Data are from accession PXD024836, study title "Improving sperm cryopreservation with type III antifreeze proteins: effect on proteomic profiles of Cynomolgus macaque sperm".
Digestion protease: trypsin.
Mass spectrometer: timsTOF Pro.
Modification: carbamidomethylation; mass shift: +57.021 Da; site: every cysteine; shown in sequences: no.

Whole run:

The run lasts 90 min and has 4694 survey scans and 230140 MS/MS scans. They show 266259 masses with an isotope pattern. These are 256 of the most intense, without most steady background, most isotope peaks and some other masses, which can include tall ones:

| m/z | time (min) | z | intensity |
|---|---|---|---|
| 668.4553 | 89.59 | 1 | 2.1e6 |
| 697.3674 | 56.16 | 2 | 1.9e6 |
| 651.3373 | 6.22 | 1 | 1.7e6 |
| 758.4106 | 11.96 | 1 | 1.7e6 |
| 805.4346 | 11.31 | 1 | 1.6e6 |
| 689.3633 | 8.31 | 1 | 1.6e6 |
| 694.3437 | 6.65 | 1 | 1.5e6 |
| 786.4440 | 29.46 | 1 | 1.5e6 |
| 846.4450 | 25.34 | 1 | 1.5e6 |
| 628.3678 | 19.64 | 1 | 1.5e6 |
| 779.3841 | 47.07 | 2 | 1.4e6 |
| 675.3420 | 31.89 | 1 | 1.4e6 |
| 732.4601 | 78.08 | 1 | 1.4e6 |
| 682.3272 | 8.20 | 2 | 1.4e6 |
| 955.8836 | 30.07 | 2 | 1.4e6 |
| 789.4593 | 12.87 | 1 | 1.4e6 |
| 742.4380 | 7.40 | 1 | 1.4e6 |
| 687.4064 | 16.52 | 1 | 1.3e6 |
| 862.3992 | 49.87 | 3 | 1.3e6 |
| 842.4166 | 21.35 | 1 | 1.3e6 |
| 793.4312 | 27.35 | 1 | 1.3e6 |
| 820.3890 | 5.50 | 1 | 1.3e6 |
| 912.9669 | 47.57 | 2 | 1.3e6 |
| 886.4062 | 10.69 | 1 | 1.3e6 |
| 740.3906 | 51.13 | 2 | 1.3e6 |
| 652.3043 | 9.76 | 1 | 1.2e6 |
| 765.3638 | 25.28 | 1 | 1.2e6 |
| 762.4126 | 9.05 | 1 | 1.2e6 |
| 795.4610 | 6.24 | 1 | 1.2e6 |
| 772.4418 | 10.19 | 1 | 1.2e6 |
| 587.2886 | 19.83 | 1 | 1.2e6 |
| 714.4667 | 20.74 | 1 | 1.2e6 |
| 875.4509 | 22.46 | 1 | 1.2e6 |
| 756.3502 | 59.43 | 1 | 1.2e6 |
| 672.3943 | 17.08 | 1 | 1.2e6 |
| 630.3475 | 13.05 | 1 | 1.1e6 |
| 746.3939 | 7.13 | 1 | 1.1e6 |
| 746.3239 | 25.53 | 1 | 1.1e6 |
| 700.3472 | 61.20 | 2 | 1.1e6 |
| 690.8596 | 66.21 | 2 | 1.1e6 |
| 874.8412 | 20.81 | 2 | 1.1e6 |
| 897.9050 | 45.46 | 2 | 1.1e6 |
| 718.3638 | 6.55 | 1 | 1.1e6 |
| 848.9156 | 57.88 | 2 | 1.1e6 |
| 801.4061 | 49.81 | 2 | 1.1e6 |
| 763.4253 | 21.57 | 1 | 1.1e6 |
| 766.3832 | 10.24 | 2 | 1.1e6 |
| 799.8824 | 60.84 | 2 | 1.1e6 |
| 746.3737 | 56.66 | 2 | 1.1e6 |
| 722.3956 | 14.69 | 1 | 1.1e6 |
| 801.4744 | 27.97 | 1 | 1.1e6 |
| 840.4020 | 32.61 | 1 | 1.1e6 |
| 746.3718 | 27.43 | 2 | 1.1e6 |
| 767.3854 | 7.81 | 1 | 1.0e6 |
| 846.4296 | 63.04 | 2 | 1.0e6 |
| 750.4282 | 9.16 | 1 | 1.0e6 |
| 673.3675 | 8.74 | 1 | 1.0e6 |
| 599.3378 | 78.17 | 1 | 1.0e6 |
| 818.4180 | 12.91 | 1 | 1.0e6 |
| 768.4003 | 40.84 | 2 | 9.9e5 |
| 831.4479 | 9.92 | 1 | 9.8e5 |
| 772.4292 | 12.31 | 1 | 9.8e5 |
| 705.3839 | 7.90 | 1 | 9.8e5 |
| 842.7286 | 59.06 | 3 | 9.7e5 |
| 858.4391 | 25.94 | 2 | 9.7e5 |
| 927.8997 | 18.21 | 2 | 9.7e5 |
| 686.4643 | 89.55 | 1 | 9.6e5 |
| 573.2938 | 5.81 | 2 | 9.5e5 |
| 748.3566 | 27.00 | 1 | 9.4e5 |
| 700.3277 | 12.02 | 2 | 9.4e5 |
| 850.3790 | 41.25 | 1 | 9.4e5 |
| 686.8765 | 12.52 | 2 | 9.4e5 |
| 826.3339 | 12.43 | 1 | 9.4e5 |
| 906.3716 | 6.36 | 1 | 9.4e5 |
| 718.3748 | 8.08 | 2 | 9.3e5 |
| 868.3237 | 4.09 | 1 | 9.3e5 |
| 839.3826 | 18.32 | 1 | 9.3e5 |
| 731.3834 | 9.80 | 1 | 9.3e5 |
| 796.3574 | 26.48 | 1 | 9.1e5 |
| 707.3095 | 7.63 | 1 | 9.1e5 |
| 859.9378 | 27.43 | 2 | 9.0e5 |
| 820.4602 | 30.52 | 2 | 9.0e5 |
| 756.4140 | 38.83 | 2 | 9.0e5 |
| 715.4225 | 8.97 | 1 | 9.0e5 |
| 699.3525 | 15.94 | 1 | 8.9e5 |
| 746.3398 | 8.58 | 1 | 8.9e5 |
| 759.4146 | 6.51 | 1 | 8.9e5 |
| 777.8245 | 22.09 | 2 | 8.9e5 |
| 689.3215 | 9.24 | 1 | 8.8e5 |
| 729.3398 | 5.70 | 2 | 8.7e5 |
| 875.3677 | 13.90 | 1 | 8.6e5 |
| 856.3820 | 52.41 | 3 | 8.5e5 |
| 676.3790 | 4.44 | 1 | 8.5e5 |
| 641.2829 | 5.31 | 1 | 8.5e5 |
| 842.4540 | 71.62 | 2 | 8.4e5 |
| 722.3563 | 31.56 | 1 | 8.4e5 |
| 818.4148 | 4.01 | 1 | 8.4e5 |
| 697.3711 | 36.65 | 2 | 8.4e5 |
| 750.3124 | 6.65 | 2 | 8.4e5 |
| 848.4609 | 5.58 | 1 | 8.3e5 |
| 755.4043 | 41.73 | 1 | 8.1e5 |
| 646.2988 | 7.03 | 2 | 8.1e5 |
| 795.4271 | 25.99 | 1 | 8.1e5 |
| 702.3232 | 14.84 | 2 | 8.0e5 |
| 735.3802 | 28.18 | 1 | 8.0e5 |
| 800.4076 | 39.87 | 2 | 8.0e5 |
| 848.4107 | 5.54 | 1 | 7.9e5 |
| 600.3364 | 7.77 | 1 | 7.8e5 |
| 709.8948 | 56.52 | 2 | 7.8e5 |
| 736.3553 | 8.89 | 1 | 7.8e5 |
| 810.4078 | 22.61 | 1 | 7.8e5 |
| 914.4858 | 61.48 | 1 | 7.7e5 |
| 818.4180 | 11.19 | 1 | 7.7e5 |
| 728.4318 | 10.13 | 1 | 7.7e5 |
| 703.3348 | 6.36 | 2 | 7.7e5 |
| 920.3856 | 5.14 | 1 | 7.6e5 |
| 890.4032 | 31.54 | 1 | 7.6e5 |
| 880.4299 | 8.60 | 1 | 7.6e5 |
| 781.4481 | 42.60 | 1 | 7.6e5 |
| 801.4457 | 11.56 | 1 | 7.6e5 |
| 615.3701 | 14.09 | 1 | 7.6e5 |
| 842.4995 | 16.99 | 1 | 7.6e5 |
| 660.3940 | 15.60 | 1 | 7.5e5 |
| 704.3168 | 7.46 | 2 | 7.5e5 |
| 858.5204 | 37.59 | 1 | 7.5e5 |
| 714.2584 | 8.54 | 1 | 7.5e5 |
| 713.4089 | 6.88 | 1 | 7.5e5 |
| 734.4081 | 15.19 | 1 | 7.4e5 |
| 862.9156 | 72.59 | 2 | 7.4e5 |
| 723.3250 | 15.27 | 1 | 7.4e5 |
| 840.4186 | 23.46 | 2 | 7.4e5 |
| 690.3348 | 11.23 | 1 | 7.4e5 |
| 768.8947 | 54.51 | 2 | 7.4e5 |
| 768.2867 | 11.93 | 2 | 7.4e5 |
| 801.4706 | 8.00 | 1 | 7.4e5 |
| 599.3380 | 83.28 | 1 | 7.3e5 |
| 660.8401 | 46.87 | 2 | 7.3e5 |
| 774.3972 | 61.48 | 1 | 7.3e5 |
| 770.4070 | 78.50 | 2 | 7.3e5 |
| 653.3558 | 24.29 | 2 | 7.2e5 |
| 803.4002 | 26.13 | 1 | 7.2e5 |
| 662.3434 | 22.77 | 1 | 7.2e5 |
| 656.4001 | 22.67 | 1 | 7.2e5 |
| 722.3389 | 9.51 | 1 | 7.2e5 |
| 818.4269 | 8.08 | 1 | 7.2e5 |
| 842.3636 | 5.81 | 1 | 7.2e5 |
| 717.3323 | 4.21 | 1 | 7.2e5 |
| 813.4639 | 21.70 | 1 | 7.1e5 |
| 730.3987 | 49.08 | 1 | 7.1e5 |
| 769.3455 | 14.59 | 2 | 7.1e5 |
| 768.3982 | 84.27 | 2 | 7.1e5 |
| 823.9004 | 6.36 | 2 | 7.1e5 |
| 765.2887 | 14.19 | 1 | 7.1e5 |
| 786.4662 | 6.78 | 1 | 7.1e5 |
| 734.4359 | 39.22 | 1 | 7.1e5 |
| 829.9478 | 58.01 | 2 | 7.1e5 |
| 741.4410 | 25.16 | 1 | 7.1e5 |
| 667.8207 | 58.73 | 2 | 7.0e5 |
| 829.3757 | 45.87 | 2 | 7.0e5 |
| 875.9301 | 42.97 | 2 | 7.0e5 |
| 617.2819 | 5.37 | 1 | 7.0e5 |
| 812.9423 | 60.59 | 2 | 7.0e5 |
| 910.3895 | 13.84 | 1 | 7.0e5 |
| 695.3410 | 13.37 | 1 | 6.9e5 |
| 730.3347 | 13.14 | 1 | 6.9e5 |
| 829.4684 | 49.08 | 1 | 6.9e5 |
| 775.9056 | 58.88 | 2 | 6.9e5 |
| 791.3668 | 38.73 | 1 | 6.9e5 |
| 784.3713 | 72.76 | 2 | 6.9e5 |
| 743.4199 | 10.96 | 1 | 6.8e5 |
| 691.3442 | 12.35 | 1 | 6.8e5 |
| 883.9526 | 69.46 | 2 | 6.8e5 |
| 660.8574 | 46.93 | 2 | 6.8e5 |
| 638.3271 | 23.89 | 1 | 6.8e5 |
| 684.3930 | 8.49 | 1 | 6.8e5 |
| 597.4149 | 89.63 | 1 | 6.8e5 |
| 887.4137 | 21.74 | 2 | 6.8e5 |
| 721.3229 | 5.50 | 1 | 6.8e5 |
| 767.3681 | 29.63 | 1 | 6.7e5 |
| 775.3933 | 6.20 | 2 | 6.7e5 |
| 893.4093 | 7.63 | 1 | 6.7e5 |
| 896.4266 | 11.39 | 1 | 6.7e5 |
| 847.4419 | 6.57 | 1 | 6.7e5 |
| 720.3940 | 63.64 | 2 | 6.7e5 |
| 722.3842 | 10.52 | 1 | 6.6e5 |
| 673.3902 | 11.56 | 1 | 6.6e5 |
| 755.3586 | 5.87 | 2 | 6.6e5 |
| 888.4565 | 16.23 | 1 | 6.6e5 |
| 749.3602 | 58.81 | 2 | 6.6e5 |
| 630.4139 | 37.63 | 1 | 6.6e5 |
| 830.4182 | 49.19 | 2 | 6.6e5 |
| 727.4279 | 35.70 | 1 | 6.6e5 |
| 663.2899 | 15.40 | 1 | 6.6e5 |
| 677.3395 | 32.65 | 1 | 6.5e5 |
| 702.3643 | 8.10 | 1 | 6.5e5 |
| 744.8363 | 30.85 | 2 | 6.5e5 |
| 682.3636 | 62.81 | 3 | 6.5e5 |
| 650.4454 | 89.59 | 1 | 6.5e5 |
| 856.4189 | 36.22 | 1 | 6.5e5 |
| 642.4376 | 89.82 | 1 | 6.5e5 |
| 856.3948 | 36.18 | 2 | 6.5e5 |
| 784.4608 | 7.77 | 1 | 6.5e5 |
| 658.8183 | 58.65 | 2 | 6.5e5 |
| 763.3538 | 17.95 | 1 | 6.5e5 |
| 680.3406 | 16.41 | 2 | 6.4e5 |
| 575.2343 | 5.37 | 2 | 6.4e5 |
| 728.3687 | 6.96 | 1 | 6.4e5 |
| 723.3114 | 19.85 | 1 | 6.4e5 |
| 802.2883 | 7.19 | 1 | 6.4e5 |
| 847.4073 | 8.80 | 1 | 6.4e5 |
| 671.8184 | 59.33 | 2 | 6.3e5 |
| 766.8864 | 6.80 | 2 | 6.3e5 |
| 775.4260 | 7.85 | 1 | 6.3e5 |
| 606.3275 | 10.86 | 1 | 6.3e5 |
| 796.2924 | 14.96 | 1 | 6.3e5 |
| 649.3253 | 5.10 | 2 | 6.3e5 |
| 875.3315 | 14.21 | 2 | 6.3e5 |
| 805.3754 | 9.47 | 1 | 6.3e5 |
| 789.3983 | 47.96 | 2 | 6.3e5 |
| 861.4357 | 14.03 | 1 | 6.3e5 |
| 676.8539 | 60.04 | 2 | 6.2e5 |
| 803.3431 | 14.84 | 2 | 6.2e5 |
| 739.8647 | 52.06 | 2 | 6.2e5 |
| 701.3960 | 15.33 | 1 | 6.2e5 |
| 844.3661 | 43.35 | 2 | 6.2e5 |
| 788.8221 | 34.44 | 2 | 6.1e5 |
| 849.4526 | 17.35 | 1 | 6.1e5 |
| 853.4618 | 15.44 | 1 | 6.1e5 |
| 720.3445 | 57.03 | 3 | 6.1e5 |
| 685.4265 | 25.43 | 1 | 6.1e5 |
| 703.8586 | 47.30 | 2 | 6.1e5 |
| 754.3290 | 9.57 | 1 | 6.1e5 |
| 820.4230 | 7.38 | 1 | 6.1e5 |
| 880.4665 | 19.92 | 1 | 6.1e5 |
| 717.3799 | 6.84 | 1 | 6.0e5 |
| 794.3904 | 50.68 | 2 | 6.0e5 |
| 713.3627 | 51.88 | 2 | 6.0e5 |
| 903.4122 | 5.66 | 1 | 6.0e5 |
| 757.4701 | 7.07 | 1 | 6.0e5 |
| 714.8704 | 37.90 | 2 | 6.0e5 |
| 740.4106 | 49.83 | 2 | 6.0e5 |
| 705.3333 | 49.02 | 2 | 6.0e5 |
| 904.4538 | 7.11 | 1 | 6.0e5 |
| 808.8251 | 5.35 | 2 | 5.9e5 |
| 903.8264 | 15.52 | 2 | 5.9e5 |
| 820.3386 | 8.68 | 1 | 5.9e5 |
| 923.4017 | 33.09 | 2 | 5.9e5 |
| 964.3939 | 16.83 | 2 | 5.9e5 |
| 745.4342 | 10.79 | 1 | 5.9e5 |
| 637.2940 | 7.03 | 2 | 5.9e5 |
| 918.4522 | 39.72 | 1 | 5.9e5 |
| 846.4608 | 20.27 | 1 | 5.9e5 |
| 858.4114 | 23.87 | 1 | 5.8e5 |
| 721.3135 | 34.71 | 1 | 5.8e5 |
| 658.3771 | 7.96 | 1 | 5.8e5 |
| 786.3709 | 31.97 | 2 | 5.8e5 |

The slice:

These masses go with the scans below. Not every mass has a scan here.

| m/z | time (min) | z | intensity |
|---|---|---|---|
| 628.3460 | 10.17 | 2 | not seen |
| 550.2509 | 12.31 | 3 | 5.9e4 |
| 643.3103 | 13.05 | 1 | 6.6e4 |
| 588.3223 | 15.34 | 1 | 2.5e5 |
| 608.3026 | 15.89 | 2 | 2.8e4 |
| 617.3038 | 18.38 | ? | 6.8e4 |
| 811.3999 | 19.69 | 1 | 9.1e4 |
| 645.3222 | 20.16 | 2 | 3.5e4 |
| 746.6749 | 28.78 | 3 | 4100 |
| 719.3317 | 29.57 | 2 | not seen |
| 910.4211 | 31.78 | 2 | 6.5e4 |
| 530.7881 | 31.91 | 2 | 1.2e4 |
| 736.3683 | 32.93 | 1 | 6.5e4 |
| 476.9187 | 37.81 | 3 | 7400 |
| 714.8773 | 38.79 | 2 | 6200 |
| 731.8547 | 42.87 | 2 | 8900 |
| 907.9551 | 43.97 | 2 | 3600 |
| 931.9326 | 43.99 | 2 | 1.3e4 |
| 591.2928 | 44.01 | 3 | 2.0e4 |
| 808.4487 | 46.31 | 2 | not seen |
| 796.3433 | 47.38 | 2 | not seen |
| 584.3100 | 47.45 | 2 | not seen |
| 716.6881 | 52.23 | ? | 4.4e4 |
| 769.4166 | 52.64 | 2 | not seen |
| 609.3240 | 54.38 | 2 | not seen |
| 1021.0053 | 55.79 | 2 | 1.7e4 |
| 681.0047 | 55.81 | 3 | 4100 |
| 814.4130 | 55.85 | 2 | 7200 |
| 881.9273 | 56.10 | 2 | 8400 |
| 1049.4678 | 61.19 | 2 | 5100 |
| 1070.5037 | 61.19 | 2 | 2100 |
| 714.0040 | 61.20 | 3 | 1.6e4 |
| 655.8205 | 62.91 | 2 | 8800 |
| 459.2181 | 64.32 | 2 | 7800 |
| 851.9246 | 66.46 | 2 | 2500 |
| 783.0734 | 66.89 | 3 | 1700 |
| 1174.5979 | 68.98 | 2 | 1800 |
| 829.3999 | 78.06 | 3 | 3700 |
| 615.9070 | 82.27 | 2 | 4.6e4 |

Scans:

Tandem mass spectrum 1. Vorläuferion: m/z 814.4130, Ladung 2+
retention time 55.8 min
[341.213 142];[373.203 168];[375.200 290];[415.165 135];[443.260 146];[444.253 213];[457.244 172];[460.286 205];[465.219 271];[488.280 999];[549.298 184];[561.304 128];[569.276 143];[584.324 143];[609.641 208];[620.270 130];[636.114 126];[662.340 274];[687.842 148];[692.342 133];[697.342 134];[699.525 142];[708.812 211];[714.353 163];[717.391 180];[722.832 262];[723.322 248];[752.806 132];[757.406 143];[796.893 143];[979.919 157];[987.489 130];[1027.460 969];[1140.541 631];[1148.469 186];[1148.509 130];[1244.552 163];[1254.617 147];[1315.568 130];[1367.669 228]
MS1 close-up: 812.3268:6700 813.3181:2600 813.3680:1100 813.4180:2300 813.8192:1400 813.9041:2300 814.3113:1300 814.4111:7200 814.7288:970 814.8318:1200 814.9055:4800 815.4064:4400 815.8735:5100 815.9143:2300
Fragment ions: y7 at 662.340, y10 +DSY at 1027.460, y13 +NLL at 1367.669, b3 +FIN at 375.200, b4 +L at 488.280, b10 at 1140.541, a4 at 460.286, internal-INL at 341.213
Assignment: FINLLDSYSSGNIGK (0.90)

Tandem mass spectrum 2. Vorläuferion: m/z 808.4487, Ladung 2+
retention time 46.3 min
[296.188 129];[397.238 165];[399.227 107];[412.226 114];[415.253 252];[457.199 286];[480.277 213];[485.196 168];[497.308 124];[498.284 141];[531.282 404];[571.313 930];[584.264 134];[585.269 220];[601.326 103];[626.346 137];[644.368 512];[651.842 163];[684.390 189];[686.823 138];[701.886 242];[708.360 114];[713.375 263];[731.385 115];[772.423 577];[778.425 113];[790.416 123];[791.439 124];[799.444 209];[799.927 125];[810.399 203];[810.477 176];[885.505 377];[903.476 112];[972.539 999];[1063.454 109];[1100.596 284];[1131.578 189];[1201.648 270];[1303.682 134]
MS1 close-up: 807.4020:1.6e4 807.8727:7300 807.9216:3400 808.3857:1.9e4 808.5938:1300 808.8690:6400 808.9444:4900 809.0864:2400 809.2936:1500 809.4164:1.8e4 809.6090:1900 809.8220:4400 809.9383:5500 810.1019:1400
Fragment ions: y4 at 531.282, y6 +QL at 772.423, y7 +L at 885.505, y9 +QS at 1100.596, y10 +T at 1201.648, y10++ at 601.326, y11++ +T at 651.842, b4 at 415.253, b7 +TQS at 731.385, b9 +LQ at 972.539, b4-H2O at 397.238, b5-H2O at 498.284, b6-H2O at 626.346, b7-H2O at 713.375, parent-H2O++ at 799.444, parent-NH3++ at 799.927
Assignment: LTVTTQSLQLENLR (0.99)

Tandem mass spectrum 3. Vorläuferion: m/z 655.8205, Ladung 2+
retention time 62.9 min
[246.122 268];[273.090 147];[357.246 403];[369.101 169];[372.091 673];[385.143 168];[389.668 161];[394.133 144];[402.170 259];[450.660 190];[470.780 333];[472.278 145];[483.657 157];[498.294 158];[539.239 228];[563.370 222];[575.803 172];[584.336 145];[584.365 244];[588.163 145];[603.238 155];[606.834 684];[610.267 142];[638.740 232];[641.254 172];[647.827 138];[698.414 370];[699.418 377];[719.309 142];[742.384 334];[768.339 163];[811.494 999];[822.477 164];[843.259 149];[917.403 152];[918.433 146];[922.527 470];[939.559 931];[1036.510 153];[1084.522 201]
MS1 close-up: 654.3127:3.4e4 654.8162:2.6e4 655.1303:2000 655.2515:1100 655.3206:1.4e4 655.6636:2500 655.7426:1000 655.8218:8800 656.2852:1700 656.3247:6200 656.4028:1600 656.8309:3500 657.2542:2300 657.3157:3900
Fragment ions: y3 +PLK at 357.246, y5 +LN at 584.365, y6 +N at 698.414, y7 +I at 811.494, y8 +Q at 939.559, b3 +S[Phospho]GF at 372.091, y8-NH3 at 922.527, b4-H3PO4 at 402.170, b7-H3PO4 at 742.384, parent-H3PO4++ at 606.834
Assignment: S[Phospho]GFQINLNPLK (0.99)

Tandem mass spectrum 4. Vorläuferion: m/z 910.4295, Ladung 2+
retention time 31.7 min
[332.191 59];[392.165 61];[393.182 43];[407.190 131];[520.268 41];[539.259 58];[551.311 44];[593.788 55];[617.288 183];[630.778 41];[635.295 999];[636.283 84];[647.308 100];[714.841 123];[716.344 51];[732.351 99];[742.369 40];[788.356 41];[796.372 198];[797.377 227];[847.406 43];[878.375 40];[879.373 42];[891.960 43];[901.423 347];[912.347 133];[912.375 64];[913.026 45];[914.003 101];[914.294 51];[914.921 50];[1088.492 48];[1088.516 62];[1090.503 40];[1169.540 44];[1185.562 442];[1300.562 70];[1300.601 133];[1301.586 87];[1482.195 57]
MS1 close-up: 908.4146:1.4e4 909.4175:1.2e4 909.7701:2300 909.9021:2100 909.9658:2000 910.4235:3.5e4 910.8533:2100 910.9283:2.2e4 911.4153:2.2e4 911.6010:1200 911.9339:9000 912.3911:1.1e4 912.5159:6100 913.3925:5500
Fragment ions: y3 +ANK at 332.191, y5 +WE at 647.308, y7 +CA at 878.375, y9 +PL at 1088.516, y10 +P at 1185.562, y11 +D at 1300.601, y12++ +K at 714.841, y13++ +Y at 796.372, b4 at 520.268, b5 +D at 635.295, b6 +P at 732.351, b5-H2O at 617.288, parent-H2O++ at 901.423, internal-YKD at 407.190, internal-PPLCA at 539.259, y7 M+1 at 879.373
Assignment: EVYKDPPLCAWEANK (0.99)

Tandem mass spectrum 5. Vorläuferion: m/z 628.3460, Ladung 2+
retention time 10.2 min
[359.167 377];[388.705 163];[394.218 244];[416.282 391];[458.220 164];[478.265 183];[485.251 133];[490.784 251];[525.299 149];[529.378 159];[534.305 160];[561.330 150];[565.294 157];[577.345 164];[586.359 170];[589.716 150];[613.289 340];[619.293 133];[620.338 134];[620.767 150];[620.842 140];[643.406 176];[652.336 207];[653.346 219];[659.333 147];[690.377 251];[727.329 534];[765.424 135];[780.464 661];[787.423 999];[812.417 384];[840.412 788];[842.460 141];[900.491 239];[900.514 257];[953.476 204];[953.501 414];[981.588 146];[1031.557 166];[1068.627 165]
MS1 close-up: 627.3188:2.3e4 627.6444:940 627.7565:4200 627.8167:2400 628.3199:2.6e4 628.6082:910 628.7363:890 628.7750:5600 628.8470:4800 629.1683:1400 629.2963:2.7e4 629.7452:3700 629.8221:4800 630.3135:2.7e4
Fragment ions: y4 at 416.282, y6 +NI at 643.406, y7 +H at 780.464, y10++ +STV at 534.305, b6 at 613.289, b7 +N at 727.329, b8 +I at 840.412, b9 +I at 953.501, y10-H2O++ at 525.299, b5-H2O at 458.220, a8 at 812.417
Assignment: STSTVHNIIVGK (0.99)

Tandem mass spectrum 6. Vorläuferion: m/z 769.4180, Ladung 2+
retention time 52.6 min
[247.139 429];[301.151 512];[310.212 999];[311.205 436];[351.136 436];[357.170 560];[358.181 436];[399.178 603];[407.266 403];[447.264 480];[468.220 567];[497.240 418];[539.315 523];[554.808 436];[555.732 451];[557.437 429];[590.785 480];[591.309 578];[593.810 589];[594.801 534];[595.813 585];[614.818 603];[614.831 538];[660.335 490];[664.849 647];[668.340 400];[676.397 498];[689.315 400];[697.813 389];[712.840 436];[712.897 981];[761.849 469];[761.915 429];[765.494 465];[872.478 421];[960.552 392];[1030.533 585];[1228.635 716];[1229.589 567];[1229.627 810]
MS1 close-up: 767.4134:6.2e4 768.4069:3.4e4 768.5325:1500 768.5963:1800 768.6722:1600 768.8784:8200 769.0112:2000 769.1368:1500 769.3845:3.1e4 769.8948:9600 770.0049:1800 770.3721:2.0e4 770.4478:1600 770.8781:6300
Fragment ions: y9 at 1030.533, y11 +PT at 1228.635, y11++ at 614.818, b3 +PLV at 310.212, b4 +P at 407.266, b6 +TC at 668.340
Assignment: PLVPTCLPTPSLSR (0.55)

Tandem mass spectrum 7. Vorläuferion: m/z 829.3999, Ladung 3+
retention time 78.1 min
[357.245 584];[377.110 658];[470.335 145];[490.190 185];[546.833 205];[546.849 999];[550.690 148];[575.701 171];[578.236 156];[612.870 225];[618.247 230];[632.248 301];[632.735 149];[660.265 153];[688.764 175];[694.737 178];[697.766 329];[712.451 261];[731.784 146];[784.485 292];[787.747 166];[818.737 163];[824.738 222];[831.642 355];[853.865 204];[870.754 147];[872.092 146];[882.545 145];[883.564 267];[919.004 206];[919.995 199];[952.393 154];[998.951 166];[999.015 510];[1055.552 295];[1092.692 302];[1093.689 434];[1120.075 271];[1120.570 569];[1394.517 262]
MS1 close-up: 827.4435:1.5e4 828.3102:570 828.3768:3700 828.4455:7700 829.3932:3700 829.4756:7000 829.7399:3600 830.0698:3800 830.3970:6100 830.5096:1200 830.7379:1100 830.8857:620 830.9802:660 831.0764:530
Fragment ions: y3 +PLK at 357.245, y4 +I at 470.335, y6 +EL at 712.451, y8 +VA at 882.545, y10 +PI at 1092.692, y10++ at 546.849, y17++ at 919.004, y18++ +C at 999.015, y19++ +I at 1055.552, y20++ +E at 1120.075, b3 +CSE at 377.110, b4 +I at 490.190, b11++ at 632.248, b12 +M at 1394.517, b12++ at 697.766, b17++ at 952.393, b12-H2O++ at 688.764, y20++ M+1 at 1120.570
Assignment: CSEICGANHSFMPIVAELIPLK (0.90)

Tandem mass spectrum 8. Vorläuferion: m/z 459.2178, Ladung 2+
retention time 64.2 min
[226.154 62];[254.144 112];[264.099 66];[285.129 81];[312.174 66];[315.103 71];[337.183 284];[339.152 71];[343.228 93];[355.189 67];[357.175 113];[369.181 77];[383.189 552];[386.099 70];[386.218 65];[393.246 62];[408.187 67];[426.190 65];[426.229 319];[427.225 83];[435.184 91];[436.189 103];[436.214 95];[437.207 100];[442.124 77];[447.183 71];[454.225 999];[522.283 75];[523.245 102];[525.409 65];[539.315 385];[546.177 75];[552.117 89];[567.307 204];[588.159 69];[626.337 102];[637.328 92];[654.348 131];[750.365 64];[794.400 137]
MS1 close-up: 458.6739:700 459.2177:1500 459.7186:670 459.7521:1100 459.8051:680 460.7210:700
Fragment ions: y2 +NM at 264.099, b3 +PGV at 254.144, b4 +E at 383.189, b5 +A at 454.225, b6 +L at 567.307, b7 +S at 654.348, y4-NH3 at 447.183, b5-H2O at 436.214, b8-H2O at 750.365, a3 at 226.154, a5 at 426.229, a6 at 539.315, internal-GVEA at 357.175
Assignment: PGVEALSNM (0.98)

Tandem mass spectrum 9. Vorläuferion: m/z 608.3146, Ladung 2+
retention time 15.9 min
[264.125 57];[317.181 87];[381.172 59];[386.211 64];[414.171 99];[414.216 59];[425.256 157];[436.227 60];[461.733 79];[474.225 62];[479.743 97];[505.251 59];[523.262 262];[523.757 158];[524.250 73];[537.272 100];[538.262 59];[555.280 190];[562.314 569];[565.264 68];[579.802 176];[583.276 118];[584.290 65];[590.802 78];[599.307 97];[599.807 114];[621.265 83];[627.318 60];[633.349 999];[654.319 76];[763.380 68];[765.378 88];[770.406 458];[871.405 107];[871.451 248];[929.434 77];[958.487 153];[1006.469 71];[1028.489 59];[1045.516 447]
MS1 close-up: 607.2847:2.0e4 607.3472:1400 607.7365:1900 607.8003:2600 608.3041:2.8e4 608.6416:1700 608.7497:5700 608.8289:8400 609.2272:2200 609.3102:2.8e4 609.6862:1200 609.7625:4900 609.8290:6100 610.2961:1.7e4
Fragment ions: none
Assignment: not identified

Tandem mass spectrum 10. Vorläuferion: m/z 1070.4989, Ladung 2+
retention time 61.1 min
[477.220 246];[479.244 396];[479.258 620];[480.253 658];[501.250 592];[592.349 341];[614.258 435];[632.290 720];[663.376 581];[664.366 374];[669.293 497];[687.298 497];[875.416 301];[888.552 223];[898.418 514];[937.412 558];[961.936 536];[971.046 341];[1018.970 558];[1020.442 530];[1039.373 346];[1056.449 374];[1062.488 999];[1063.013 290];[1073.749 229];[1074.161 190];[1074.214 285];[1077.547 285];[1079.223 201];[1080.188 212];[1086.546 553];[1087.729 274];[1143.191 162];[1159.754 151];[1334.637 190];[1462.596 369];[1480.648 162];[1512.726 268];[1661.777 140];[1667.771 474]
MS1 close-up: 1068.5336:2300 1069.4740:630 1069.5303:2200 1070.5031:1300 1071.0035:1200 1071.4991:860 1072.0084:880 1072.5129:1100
Fragment ions: y4 at 479.258, y5 +I at 592.349, y6 +A at 663.376, y9 +FFE at 1086.546, b4 at 501.250, b14 at 1661.777, y11-H2O at 1334.637, b6-H2O at 669.293
Assignment: INCLEGTHEFFEAIGFQK (0.90)

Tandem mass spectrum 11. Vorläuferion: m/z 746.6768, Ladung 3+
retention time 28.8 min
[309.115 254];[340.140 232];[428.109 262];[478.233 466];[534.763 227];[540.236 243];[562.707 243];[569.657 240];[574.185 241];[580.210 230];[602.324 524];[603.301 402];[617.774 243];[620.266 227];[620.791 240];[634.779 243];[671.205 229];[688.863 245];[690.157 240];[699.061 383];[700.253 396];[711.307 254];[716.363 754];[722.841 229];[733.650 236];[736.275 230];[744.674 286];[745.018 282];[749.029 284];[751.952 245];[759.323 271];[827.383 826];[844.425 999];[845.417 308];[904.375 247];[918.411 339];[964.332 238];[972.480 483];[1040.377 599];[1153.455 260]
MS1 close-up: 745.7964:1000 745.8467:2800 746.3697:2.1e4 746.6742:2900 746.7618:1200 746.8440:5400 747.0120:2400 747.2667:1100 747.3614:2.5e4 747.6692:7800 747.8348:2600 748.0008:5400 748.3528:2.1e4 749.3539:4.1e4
Fragment ions: y5 at 602.324, y6 +N at 716.363, y7 +Q at 844.425, y8 +Q at 972.480, b8 at 1040.377, b9 +I at 1153.455, y7-NH3 at 827.383, y8-NH3++ at 478.233, y9-NH3++ at 534.763
Assignment: YMEEKDDEILQQNNELAR (0.90)

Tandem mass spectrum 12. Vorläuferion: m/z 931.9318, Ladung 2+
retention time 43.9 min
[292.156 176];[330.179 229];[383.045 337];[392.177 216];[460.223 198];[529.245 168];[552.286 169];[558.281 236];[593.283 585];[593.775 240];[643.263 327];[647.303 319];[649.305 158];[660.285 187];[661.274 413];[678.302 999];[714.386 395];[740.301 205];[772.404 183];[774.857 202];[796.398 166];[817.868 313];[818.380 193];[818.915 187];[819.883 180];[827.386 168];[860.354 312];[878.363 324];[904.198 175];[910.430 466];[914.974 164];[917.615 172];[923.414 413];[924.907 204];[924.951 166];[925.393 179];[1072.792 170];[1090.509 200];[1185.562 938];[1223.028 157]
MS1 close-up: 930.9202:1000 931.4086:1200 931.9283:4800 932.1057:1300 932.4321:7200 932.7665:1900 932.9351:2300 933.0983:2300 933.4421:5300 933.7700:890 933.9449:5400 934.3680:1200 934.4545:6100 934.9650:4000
Fragment ions: y5 at 647.303, y10 at 1185.562, y10++ at 593.283, y13++ +YK[Carbamyl]D at 817.868, b3 +EVY at 392.177, b5 +K[Carbamyl]D at 678.302, y7-H2O at 860.354, b5-H2O at 660.285, b5-NH3 at 661.274, parent-NH3++ at 923.414
Assignment: EVYK[Carbamyl]DPPLCAWEANK (0.30)

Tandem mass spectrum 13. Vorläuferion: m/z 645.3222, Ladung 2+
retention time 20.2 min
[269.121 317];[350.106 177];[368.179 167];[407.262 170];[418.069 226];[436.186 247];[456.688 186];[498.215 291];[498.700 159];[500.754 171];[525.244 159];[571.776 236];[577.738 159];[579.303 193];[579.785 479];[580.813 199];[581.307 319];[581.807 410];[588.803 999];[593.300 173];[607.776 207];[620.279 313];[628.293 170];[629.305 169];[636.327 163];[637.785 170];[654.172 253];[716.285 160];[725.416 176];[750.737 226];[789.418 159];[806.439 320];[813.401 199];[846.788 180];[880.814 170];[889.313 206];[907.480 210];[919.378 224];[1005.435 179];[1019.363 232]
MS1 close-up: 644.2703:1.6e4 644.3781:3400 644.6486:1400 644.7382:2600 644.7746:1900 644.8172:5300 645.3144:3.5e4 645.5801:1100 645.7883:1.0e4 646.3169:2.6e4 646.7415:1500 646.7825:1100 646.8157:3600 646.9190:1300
Fragment ions: y3 +IFK at 407.262, y7 at 806.439, y8 +T at 907.480, b3 +NPG at 269.121, y7-NH3 at 789.418, y11-H2O++ at 579.303, y11-NH3++ at 579.785, parent-H2O++ at 636.327
Assignment: NPGNTQAAEIFK (0.90)

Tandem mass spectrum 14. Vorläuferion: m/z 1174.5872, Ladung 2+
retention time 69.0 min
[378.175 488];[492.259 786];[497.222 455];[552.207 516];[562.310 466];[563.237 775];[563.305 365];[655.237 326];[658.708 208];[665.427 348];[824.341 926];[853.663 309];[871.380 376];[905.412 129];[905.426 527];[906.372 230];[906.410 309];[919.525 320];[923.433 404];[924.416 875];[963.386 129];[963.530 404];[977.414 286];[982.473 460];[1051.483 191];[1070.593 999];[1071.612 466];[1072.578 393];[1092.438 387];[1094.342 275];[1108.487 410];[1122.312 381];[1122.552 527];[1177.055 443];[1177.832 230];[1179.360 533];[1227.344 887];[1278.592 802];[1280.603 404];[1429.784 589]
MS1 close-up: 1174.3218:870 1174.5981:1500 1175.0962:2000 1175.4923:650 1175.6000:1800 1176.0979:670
Fragment ions: y3 +ACK at 378.175, y5 +AL at 562.310, y11 at 1070.593, b8 at 824.341, b9 +V at 923.433, b11 +GA at 1051.483, b13 +QV at 1278.592, b9-H2O at 905.412, b9-NH3 at 906.410
Assignment: NFYGGN[Deamidated]GIVGAQVPLGAGIALACK (0.50) or N[Deamidated]FYGGNGIVGAQVPLGAGIALACK (0.10)
Too few site-determining ions to place the modification firmly.

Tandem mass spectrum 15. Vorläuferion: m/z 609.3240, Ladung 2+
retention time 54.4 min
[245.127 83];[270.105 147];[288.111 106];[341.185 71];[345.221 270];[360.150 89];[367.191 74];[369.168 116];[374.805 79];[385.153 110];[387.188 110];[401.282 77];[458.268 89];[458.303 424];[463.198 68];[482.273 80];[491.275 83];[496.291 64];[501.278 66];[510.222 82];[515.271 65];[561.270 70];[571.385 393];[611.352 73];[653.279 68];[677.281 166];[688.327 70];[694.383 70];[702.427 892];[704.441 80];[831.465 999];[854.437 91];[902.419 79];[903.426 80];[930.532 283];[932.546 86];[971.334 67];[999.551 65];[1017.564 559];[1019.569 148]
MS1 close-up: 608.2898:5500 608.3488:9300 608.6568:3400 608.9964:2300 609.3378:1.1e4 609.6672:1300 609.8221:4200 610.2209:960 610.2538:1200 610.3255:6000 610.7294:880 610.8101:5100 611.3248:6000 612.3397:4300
Fragment ions: y3 +LGR at 345.221, y4 +I at 458.303, y5 +L at 571.385, y6 +M at 702.427, y7 +E at 831.465, y8 +V at 930.532, y9 +S at 1017.564, y9-H2O at 999.551, b3-H2O at 270.105, b4-H2O at 369.168, internal-ML at 245.127
Assignment: AESVEMLILGR (0.99)

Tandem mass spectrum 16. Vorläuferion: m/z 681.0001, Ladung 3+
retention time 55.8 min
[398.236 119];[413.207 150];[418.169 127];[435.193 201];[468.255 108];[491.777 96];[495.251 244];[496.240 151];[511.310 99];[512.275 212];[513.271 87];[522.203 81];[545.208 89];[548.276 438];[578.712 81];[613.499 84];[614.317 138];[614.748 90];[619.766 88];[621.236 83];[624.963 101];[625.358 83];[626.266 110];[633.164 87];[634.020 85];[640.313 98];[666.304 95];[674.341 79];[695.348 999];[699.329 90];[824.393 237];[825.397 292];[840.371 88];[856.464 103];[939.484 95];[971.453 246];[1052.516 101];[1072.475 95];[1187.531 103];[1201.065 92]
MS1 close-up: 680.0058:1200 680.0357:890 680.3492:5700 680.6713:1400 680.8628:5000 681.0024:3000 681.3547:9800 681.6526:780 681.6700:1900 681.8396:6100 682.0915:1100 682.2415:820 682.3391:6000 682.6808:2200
Fragment ions: y3 +CQK at 435.193, y4 +L at 548.276, y5 +F at 695.348, y6 +E at 824.393, y7 +F at 971.453, b4 at 398.236, b5 +N at 512.275, b6 +I at 625.358, y3-NH3 at 418.169, b5-NH3 at 495.251, b9-NH3 at 939.484, b10-H2O at 1052.516, internal-ANNI at 413.207
Assignment: IVANNITETNFEFLCQK (0.90)

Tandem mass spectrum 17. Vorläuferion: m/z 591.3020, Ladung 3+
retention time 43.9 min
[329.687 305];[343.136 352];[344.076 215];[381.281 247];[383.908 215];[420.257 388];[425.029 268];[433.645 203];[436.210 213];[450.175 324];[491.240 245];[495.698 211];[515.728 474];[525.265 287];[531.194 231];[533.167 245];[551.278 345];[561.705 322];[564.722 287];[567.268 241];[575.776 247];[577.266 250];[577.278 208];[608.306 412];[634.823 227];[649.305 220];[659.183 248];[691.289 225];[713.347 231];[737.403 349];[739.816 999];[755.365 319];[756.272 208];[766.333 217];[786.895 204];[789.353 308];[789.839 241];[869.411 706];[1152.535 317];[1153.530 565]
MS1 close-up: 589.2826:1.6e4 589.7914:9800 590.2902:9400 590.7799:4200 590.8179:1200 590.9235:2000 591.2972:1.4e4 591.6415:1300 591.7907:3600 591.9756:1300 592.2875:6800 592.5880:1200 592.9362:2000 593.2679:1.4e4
Fragment ions: y4 at 551.278, y5 +G at 608.306, y6 +F at 755.365, y7 +N at 869.411, y9 +PW at 1152.535, y11-H2O++ at 713.347
Assignment: SIKYKPWNFGQFEK (0.90)

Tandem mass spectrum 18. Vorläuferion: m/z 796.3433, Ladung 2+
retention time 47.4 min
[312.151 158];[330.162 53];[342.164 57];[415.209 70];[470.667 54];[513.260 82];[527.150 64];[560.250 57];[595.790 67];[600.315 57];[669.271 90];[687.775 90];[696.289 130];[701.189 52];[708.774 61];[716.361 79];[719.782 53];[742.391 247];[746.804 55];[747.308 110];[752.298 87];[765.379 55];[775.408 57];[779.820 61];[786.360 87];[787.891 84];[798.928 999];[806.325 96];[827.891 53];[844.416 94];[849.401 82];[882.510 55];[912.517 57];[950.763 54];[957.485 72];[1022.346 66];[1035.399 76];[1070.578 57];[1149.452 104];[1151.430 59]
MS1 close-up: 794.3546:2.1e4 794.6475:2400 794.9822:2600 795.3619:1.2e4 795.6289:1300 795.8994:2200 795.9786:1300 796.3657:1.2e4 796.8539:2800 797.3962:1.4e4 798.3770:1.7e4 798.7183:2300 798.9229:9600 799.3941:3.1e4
Fragment ions: y3 +MHK at 415.209, y6 +MEM at 806.325, y8 +ND at 1035.399, y9 +N at 1149.452, y11++ +EL at 696.289, y12++ +T at 746.804, b3 +VTE at 330.162, b7 at 786.360, y11-NH3++ at 687.775, b3-H2O at 312.151
Assignment: VTELNNDMEMMHK (0.99)

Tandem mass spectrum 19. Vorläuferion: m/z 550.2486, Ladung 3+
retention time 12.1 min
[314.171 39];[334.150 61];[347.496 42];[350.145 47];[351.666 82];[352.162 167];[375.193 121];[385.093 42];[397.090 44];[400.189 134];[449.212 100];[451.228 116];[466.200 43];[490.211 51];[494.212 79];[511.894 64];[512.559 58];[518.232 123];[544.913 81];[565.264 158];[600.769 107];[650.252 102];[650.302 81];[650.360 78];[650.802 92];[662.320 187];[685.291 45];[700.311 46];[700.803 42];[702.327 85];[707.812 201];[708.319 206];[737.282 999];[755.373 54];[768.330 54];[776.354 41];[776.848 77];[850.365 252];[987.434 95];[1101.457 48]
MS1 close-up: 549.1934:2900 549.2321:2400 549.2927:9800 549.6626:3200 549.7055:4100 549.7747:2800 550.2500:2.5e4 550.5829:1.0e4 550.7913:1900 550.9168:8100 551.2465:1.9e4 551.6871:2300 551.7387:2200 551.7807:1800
Fragment ions: y3 +EAR at 375.193, y4 +D at 490.211, y5 +C at 650.252, y6 +S at 737.282, y7 +L at 850.365, y8 +H at 987.434, y8++ at 494.212, y9 +N at 1101.457, y10++ +V at 600.769, y11++ +V at 650.302, y12++ +D at 707.812, y13++ +H at 776.354, b3 +PHD at 350.145, b4 +V at 449.212, b6 +VN at 662.320, b7++ +H at 400.189, internal-DVV at 314.171, internal-HDVV at 451.228, y11++ M+1 at 650.802, y12++ M+1 at 708.319
Assignment: PHDVVNHLSCDEAR (0.99)

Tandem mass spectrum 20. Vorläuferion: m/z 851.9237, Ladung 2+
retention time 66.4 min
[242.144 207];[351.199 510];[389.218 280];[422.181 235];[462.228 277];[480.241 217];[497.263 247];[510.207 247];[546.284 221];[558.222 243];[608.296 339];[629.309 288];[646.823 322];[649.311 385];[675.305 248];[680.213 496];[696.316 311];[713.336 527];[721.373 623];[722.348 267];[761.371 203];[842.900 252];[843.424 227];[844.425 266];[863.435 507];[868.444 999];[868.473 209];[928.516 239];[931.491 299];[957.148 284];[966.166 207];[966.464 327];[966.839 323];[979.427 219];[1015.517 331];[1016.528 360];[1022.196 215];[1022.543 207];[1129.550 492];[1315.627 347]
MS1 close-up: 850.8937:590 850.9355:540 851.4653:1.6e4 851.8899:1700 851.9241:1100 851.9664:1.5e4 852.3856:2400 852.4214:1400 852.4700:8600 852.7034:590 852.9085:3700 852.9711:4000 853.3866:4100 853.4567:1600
Fragment ions: y3 +FGK at 351.199, y4 +E at 480.241, y5 +Q at 608.296, y6 +L at 721.373, y7 +F at 868.444, y8 +F at 1015.517, y9 +N at 1129.550, y10++ +Q at 629.309, b3 +FLQ at 389.218, y4-H2O at 462.228, y11-NH3++ at 649.311, y12-NH3++ at 713.336, parent-NH3++ at 843.424, y8 M+1 at 1016.528
Assignment: FLQGQNFFLQEFGK (0.99)

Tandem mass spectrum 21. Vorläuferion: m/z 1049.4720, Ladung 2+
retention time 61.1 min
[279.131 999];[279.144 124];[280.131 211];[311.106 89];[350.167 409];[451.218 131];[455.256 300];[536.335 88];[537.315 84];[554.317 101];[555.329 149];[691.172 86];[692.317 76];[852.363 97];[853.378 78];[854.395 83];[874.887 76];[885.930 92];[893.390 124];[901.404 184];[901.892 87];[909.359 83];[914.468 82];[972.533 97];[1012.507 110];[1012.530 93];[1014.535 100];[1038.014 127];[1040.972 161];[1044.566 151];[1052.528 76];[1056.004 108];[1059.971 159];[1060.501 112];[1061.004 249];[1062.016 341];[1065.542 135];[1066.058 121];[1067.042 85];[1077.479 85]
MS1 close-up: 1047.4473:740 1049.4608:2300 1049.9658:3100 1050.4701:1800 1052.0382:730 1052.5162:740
Fragment ions: y2 +PY at 279.131, y3 +A at 350.167, y4 +T at 451.218, b5 at 455.256, b6 +V at 554.317, b10 at 1012.530, b11-NH3 at 1052.528, parent-NH3++ at 1040.972
Assignment: GQGVLVGNWTGDYQDGTAPY (0.90)

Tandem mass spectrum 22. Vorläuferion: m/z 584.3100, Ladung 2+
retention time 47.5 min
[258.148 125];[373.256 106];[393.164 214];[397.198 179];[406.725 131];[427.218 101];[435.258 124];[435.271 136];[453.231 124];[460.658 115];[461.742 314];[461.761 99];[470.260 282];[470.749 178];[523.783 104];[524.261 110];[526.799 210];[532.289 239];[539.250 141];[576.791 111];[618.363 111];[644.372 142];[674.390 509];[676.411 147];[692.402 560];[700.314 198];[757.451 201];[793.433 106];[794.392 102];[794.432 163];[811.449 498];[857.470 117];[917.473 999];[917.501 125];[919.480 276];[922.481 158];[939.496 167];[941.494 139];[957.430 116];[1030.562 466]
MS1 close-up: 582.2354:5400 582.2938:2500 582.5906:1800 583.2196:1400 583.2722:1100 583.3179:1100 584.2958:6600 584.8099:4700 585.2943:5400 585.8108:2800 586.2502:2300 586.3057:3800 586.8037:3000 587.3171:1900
Fragment ions: y5 at 644.372, y6 +L at 757.451, y7 +C at 917.473, y8 +L at 1030.562, b4 at 524.261, b3-H2O at 393.164
Assignment: HLCLLQEVR (0.90)

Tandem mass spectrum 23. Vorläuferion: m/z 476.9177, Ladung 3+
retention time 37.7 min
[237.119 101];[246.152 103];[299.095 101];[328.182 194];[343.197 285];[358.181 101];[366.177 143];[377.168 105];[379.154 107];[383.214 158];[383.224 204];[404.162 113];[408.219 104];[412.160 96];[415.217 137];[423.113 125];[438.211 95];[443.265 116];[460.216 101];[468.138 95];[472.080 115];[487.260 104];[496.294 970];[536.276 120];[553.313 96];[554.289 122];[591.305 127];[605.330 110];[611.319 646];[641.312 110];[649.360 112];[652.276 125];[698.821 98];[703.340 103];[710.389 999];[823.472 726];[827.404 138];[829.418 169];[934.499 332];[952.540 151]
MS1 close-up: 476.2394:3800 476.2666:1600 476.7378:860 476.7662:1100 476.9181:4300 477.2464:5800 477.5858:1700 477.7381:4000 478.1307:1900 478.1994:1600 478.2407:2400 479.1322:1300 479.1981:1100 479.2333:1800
Fragment ions: y2 +AR at 246.152, y3 +H at 383.214, y4 +L at 496.294, y5 +D at 611.319, y6 +V at 710.389, y7 +L at 823.472, y8-NH3 at 934.499, b4-H2O at 460.216, internal-LVD at 328.182, internal-TQL at 343.197
Assignment: VNYTQLVDLHAR (0.99)

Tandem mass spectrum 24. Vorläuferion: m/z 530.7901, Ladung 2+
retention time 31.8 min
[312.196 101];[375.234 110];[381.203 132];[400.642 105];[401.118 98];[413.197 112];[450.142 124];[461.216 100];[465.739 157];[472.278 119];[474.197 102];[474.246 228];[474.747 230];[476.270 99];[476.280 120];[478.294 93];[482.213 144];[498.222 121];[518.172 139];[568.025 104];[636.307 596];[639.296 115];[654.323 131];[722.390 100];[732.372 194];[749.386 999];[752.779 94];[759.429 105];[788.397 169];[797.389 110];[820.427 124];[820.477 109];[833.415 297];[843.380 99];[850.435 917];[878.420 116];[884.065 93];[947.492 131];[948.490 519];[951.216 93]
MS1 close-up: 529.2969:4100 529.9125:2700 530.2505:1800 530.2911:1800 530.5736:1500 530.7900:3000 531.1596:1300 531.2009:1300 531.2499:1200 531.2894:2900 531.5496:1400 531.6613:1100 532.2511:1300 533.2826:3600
Fragment ions: y3 +SLR at 375.234, y4 +T at 476.280, y5 +C at 636.307, y6 +L at 749.386, y7 +T at 850.435, y8 +P at 947.492, y8++ at 474.246, b3 +LPT at 312.196, y6-NH3 at 732.372, y7-NH3 at 833.415, y8-NH3++ at 465.739, y8++ M+1 at 474.747
Assignment: LPTLCTSLR (0.99)

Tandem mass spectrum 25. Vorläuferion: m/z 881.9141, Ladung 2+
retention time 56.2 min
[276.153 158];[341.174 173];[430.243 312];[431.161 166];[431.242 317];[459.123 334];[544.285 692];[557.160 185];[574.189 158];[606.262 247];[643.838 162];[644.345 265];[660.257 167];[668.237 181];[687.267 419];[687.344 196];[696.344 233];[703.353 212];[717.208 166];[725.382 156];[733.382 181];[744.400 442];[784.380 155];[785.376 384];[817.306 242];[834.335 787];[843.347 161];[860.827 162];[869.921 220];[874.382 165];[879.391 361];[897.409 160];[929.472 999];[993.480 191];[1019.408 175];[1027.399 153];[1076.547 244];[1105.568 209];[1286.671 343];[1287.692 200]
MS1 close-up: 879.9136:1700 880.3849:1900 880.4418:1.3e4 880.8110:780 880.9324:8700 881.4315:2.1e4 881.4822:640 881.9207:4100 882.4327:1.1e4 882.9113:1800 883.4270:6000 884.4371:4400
Fragment ions: y3 +PWK at 430.243, y4 +N at 544.285, y6 +TV at 744.400, y8 +GQ at 929.472, y9 +F at 1076.547, y11 +PL at 1286.671, y11++ at 643.838, b5 at 574.189, b6 +L at 687.267, b7 +F at 834.335, b9 +GQ at 1019.408, b4-H2O at 459.123, b5-NH3 at 557.160, b7-NH3 at 817.306
Assignment: DCSNPLFGQTVNPWK (0.90)

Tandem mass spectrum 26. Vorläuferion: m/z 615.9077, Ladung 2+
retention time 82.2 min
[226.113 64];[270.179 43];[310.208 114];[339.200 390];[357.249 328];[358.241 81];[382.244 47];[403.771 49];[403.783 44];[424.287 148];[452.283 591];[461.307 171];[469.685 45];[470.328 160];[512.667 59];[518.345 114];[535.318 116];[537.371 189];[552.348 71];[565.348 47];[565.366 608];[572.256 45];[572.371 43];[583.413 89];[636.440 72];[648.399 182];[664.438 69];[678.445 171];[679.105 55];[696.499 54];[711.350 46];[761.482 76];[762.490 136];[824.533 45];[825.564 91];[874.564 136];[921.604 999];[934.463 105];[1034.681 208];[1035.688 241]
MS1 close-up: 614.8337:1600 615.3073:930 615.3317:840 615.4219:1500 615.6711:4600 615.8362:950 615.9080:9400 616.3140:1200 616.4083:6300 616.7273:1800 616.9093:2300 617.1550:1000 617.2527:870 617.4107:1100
Fragment ions: y3 +PIK at 357.249, y4 +I at 470.328, y5 +I at 583.413, y6 +L at 696.499, y8 +PQ at 921.604, y8++ at 461.307, y9 +L at 1034.681, b3 +PVL at 310.208, b5 +PQ at 535.318, b6 +L at 648.399, b7 +I at 761.482, b8 +I at 874.564, internal-LPQ at 339.200, internal-LPQL at 452.283, internal-PQLII at 565.366, y9 M+1 at 1035.688
Assignment: PVLPQLIIPIK (0.50) or PVIPQLIIPIK (0.50)
These differ only by I and L, which have the same mass.

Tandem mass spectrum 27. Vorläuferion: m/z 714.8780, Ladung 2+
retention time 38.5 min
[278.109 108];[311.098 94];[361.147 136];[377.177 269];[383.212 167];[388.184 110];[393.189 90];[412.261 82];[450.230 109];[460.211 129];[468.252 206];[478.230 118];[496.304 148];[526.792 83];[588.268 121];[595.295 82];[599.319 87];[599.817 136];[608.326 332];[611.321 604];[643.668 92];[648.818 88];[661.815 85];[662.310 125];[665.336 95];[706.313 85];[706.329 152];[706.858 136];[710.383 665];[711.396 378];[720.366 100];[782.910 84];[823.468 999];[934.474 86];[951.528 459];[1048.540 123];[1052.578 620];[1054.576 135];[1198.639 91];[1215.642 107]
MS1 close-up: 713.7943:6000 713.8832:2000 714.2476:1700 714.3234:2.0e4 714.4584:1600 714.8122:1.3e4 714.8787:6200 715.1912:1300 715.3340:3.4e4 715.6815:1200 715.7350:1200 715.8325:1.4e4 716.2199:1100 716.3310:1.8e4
Same neutral mass as scan 23, at another charge. Recurring here: scan 23's y3, y4, y5, y6 and y7.
Fragment ions: y3 +HAR at 383.212, y4 +L at 496.304, y5 +D at 611.321, y6 +V at 710.383, y7 +L at 823.468, y8 +Q at 951.528, y9 +T at 1052.578, y9++ at 526.792, y10 +Y at 1215.642, y10++ at 608.326, y11++ +N at 665.336, b3 +VNY at 377.177, b4 +T at 478.230, y10-NH3 at 1198.639, y10-H2O++ at 599.319, y10-NH3++ at 599.817, b4-H2O at 460.211, b5-H2O at 588.268, a4 at 450.230, internal-NY at 278.109
Assignment: VNYTQLVDLHAR (0.99)

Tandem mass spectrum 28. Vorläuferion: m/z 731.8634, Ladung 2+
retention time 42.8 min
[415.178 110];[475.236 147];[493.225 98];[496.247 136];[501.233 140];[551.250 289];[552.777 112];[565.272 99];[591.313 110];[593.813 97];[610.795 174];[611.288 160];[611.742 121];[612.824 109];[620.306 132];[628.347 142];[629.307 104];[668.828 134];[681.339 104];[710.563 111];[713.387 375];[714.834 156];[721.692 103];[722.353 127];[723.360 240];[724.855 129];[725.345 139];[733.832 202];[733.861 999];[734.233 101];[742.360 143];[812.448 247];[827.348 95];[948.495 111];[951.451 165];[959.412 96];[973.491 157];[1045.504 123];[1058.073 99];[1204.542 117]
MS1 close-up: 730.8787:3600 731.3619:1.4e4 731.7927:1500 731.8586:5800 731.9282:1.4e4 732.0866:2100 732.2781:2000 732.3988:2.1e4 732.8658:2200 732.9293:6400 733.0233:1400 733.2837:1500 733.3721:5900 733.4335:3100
Fragment ions: y5 at 591.313, y6 +M at 722.353, b9++ at 501.233, b5-NH3 at 496.247, b6-NH3 at 611.288, parent-NH3++ at 723.360
Assignment: KQNAADIMEAMLK (0.55)

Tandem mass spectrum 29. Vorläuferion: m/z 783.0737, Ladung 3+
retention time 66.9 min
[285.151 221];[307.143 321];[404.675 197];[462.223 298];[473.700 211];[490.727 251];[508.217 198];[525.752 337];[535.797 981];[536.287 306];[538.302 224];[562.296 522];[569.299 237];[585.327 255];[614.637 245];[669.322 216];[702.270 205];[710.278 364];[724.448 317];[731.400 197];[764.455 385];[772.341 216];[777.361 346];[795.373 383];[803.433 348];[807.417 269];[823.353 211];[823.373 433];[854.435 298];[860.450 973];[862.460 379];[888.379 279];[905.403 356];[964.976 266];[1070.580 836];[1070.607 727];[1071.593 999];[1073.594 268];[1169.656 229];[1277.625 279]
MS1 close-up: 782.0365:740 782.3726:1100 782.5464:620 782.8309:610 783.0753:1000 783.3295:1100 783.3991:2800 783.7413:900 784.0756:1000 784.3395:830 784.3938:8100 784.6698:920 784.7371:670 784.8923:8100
Fragment ions: y2 +CK at 307.143, y5 +ALA at 562.296, y8 +AGI at 803.433, y9 +G at 860.450, y11 +PL at 1070.607, y11++ at 535.797, y12 +V at 1169.656, y12++ at 585.327, b7 at 710.278, b8 +I at 823.373, b13 at 1277.625, b9-NH3 at 905.403, a8 at 795.373, internal-NGI at 285.151
Assignment: NFYGGNGIVGAQVPLGAGIALACK (0.90)

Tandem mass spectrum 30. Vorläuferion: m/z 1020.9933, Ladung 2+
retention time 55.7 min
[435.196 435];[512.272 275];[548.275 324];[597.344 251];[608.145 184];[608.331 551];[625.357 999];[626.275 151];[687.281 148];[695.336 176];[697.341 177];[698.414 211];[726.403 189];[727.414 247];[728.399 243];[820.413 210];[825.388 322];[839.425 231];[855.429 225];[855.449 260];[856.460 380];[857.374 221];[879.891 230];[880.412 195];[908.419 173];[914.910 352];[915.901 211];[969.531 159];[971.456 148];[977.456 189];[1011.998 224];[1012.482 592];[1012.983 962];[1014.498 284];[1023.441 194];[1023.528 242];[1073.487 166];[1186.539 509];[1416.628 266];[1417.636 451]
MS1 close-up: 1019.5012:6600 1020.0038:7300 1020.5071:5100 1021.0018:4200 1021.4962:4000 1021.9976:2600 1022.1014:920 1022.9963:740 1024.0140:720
Same neutral mass as scan 16, in a different charge state and at about the same time. The peaks in common include that scan's b5, b6, y3, y4 and y7.
Fragment ions: y3 +CQK at 435.196, y4 +L at 548.275, y7 +FEF at 971.456, y9 +TN at 1186.539, y11 +TE at 1416.628, y15++ at 914.910, b5 at 512.272, b6 +I at 625.357, b7 +T at 726.403, b8 +E at 855.449, b6-NH3 at 608.331, a7 at 698.414, parent-H2O++ at 1011.998, parent-NH3++ at 1012.482, parent-NH3++ M+1 at 1012.983, y11 M+1 at 1417.636
Assignment: IVANNITETNFEFLCQK (0.90)

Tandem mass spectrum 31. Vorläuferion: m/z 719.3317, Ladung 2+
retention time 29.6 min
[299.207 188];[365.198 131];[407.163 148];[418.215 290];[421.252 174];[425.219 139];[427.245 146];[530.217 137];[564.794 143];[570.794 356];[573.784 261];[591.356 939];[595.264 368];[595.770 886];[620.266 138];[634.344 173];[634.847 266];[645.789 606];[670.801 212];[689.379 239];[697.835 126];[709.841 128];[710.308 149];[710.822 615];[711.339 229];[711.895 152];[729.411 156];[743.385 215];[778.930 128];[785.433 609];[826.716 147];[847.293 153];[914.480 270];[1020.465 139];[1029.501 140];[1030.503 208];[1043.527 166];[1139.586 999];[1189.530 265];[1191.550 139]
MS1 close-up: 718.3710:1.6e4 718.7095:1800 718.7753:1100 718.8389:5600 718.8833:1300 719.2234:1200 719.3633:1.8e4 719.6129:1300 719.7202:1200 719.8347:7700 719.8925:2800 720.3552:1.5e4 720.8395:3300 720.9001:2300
Fragment ions: y3 +FVR at 421.252, y5 +GI at 591.356, y7 +GH at 785.433, y8 +E at 914.480, y9 +D at 1029.501, y10 +C at 1189.530, y10++ at 595.264, y11++ +T at 645.789, b7 at 847.293
Assignment: FTCDEGHGIFVR (0.90)

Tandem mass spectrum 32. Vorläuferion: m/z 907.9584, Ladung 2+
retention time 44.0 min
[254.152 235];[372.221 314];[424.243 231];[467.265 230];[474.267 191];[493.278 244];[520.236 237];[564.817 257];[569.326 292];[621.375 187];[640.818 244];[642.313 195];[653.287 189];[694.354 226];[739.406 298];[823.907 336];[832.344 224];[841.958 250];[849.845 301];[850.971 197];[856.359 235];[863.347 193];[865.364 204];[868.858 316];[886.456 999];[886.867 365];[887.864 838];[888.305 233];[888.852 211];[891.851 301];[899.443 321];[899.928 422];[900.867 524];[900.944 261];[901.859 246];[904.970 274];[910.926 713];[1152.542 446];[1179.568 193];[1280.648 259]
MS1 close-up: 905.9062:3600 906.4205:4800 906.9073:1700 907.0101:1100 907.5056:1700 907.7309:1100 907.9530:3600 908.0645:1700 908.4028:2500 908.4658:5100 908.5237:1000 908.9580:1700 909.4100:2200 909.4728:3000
Fragment ions: none
Assignment: unidentified

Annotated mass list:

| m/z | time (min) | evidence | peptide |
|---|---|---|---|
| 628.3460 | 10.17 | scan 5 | STSTVHNIIVGK |
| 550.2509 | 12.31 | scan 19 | PHDVVNHLSCDEAR |
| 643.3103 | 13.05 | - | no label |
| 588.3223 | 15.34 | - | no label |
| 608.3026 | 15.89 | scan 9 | no label |
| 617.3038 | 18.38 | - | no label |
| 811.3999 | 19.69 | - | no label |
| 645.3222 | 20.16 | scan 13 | NPGNTQAAEIFK |
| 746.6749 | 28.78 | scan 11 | YMEEKDDEILQQNNELAR |
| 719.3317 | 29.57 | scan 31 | FTCDEGHGIFVR |
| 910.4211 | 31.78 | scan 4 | EVYKDPPLCAWEANK |
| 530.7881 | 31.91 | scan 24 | LPTLCTSLR |
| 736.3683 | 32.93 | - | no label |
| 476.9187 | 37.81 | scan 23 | VNYTQLVDLHAR |
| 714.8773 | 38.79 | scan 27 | VNYTQLVDLHAR |
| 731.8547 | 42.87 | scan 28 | KQNAADIMEAMLK (uncertain) |
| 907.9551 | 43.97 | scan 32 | no label |
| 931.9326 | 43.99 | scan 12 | EVYK[Carbamyl]DPPLCAWEANK (only a guess) |
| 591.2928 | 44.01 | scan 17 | SIKYKPWNFGQFEK |
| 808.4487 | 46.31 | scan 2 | LTVTTQSLQLENLR |
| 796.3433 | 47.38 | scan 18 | VTELNNDMEMMHK |
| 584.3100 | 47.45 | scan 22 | HLCLLQEVR |
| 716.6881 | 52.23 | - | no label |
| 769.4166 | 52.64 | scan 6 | PLVPTCLPTPSLSR (uncertain) |
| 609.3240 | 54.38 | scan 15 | AESVEMLILGR |
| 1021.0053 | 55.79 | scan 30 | IVANNITETNFEFLCQK |
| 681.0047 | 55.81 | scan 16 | IVANNITETNFEFLCQK |
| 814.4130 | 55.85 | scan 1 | FINLLDSYSSGNIGK |
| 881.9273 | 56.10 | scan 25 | DCSNPLFGQTVNPWK |
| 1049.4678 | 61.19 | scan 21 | GQGVLVGNWTGDYQDGTAPY |
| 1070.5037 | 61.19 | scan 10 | INCLEGTHEFFEAIGFQK |
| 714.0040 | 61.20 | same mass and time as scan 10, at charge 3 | INCLEGTHEFFEAIGFQK |
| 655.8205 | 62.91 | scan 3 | S[Phospho]GFQINLNPLK |
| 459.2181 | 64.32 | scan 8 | PGVEALSNM |
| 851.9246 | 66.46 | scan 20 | FLQGQNFFLQEFGK |
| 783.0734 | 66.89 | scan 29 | NFYGGNGIVGAQVPLGAGIALACK |
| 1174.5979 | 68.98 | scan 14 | NFYGGN[Deamidated]GIVGAQVPLGAGIALACK (only a guess) |
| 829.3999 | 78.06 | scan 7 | CSEICGANHSFMPIVAELIPLK |
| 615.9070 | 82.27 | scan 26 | PVLPQLIIPIK (I or L uncertain) |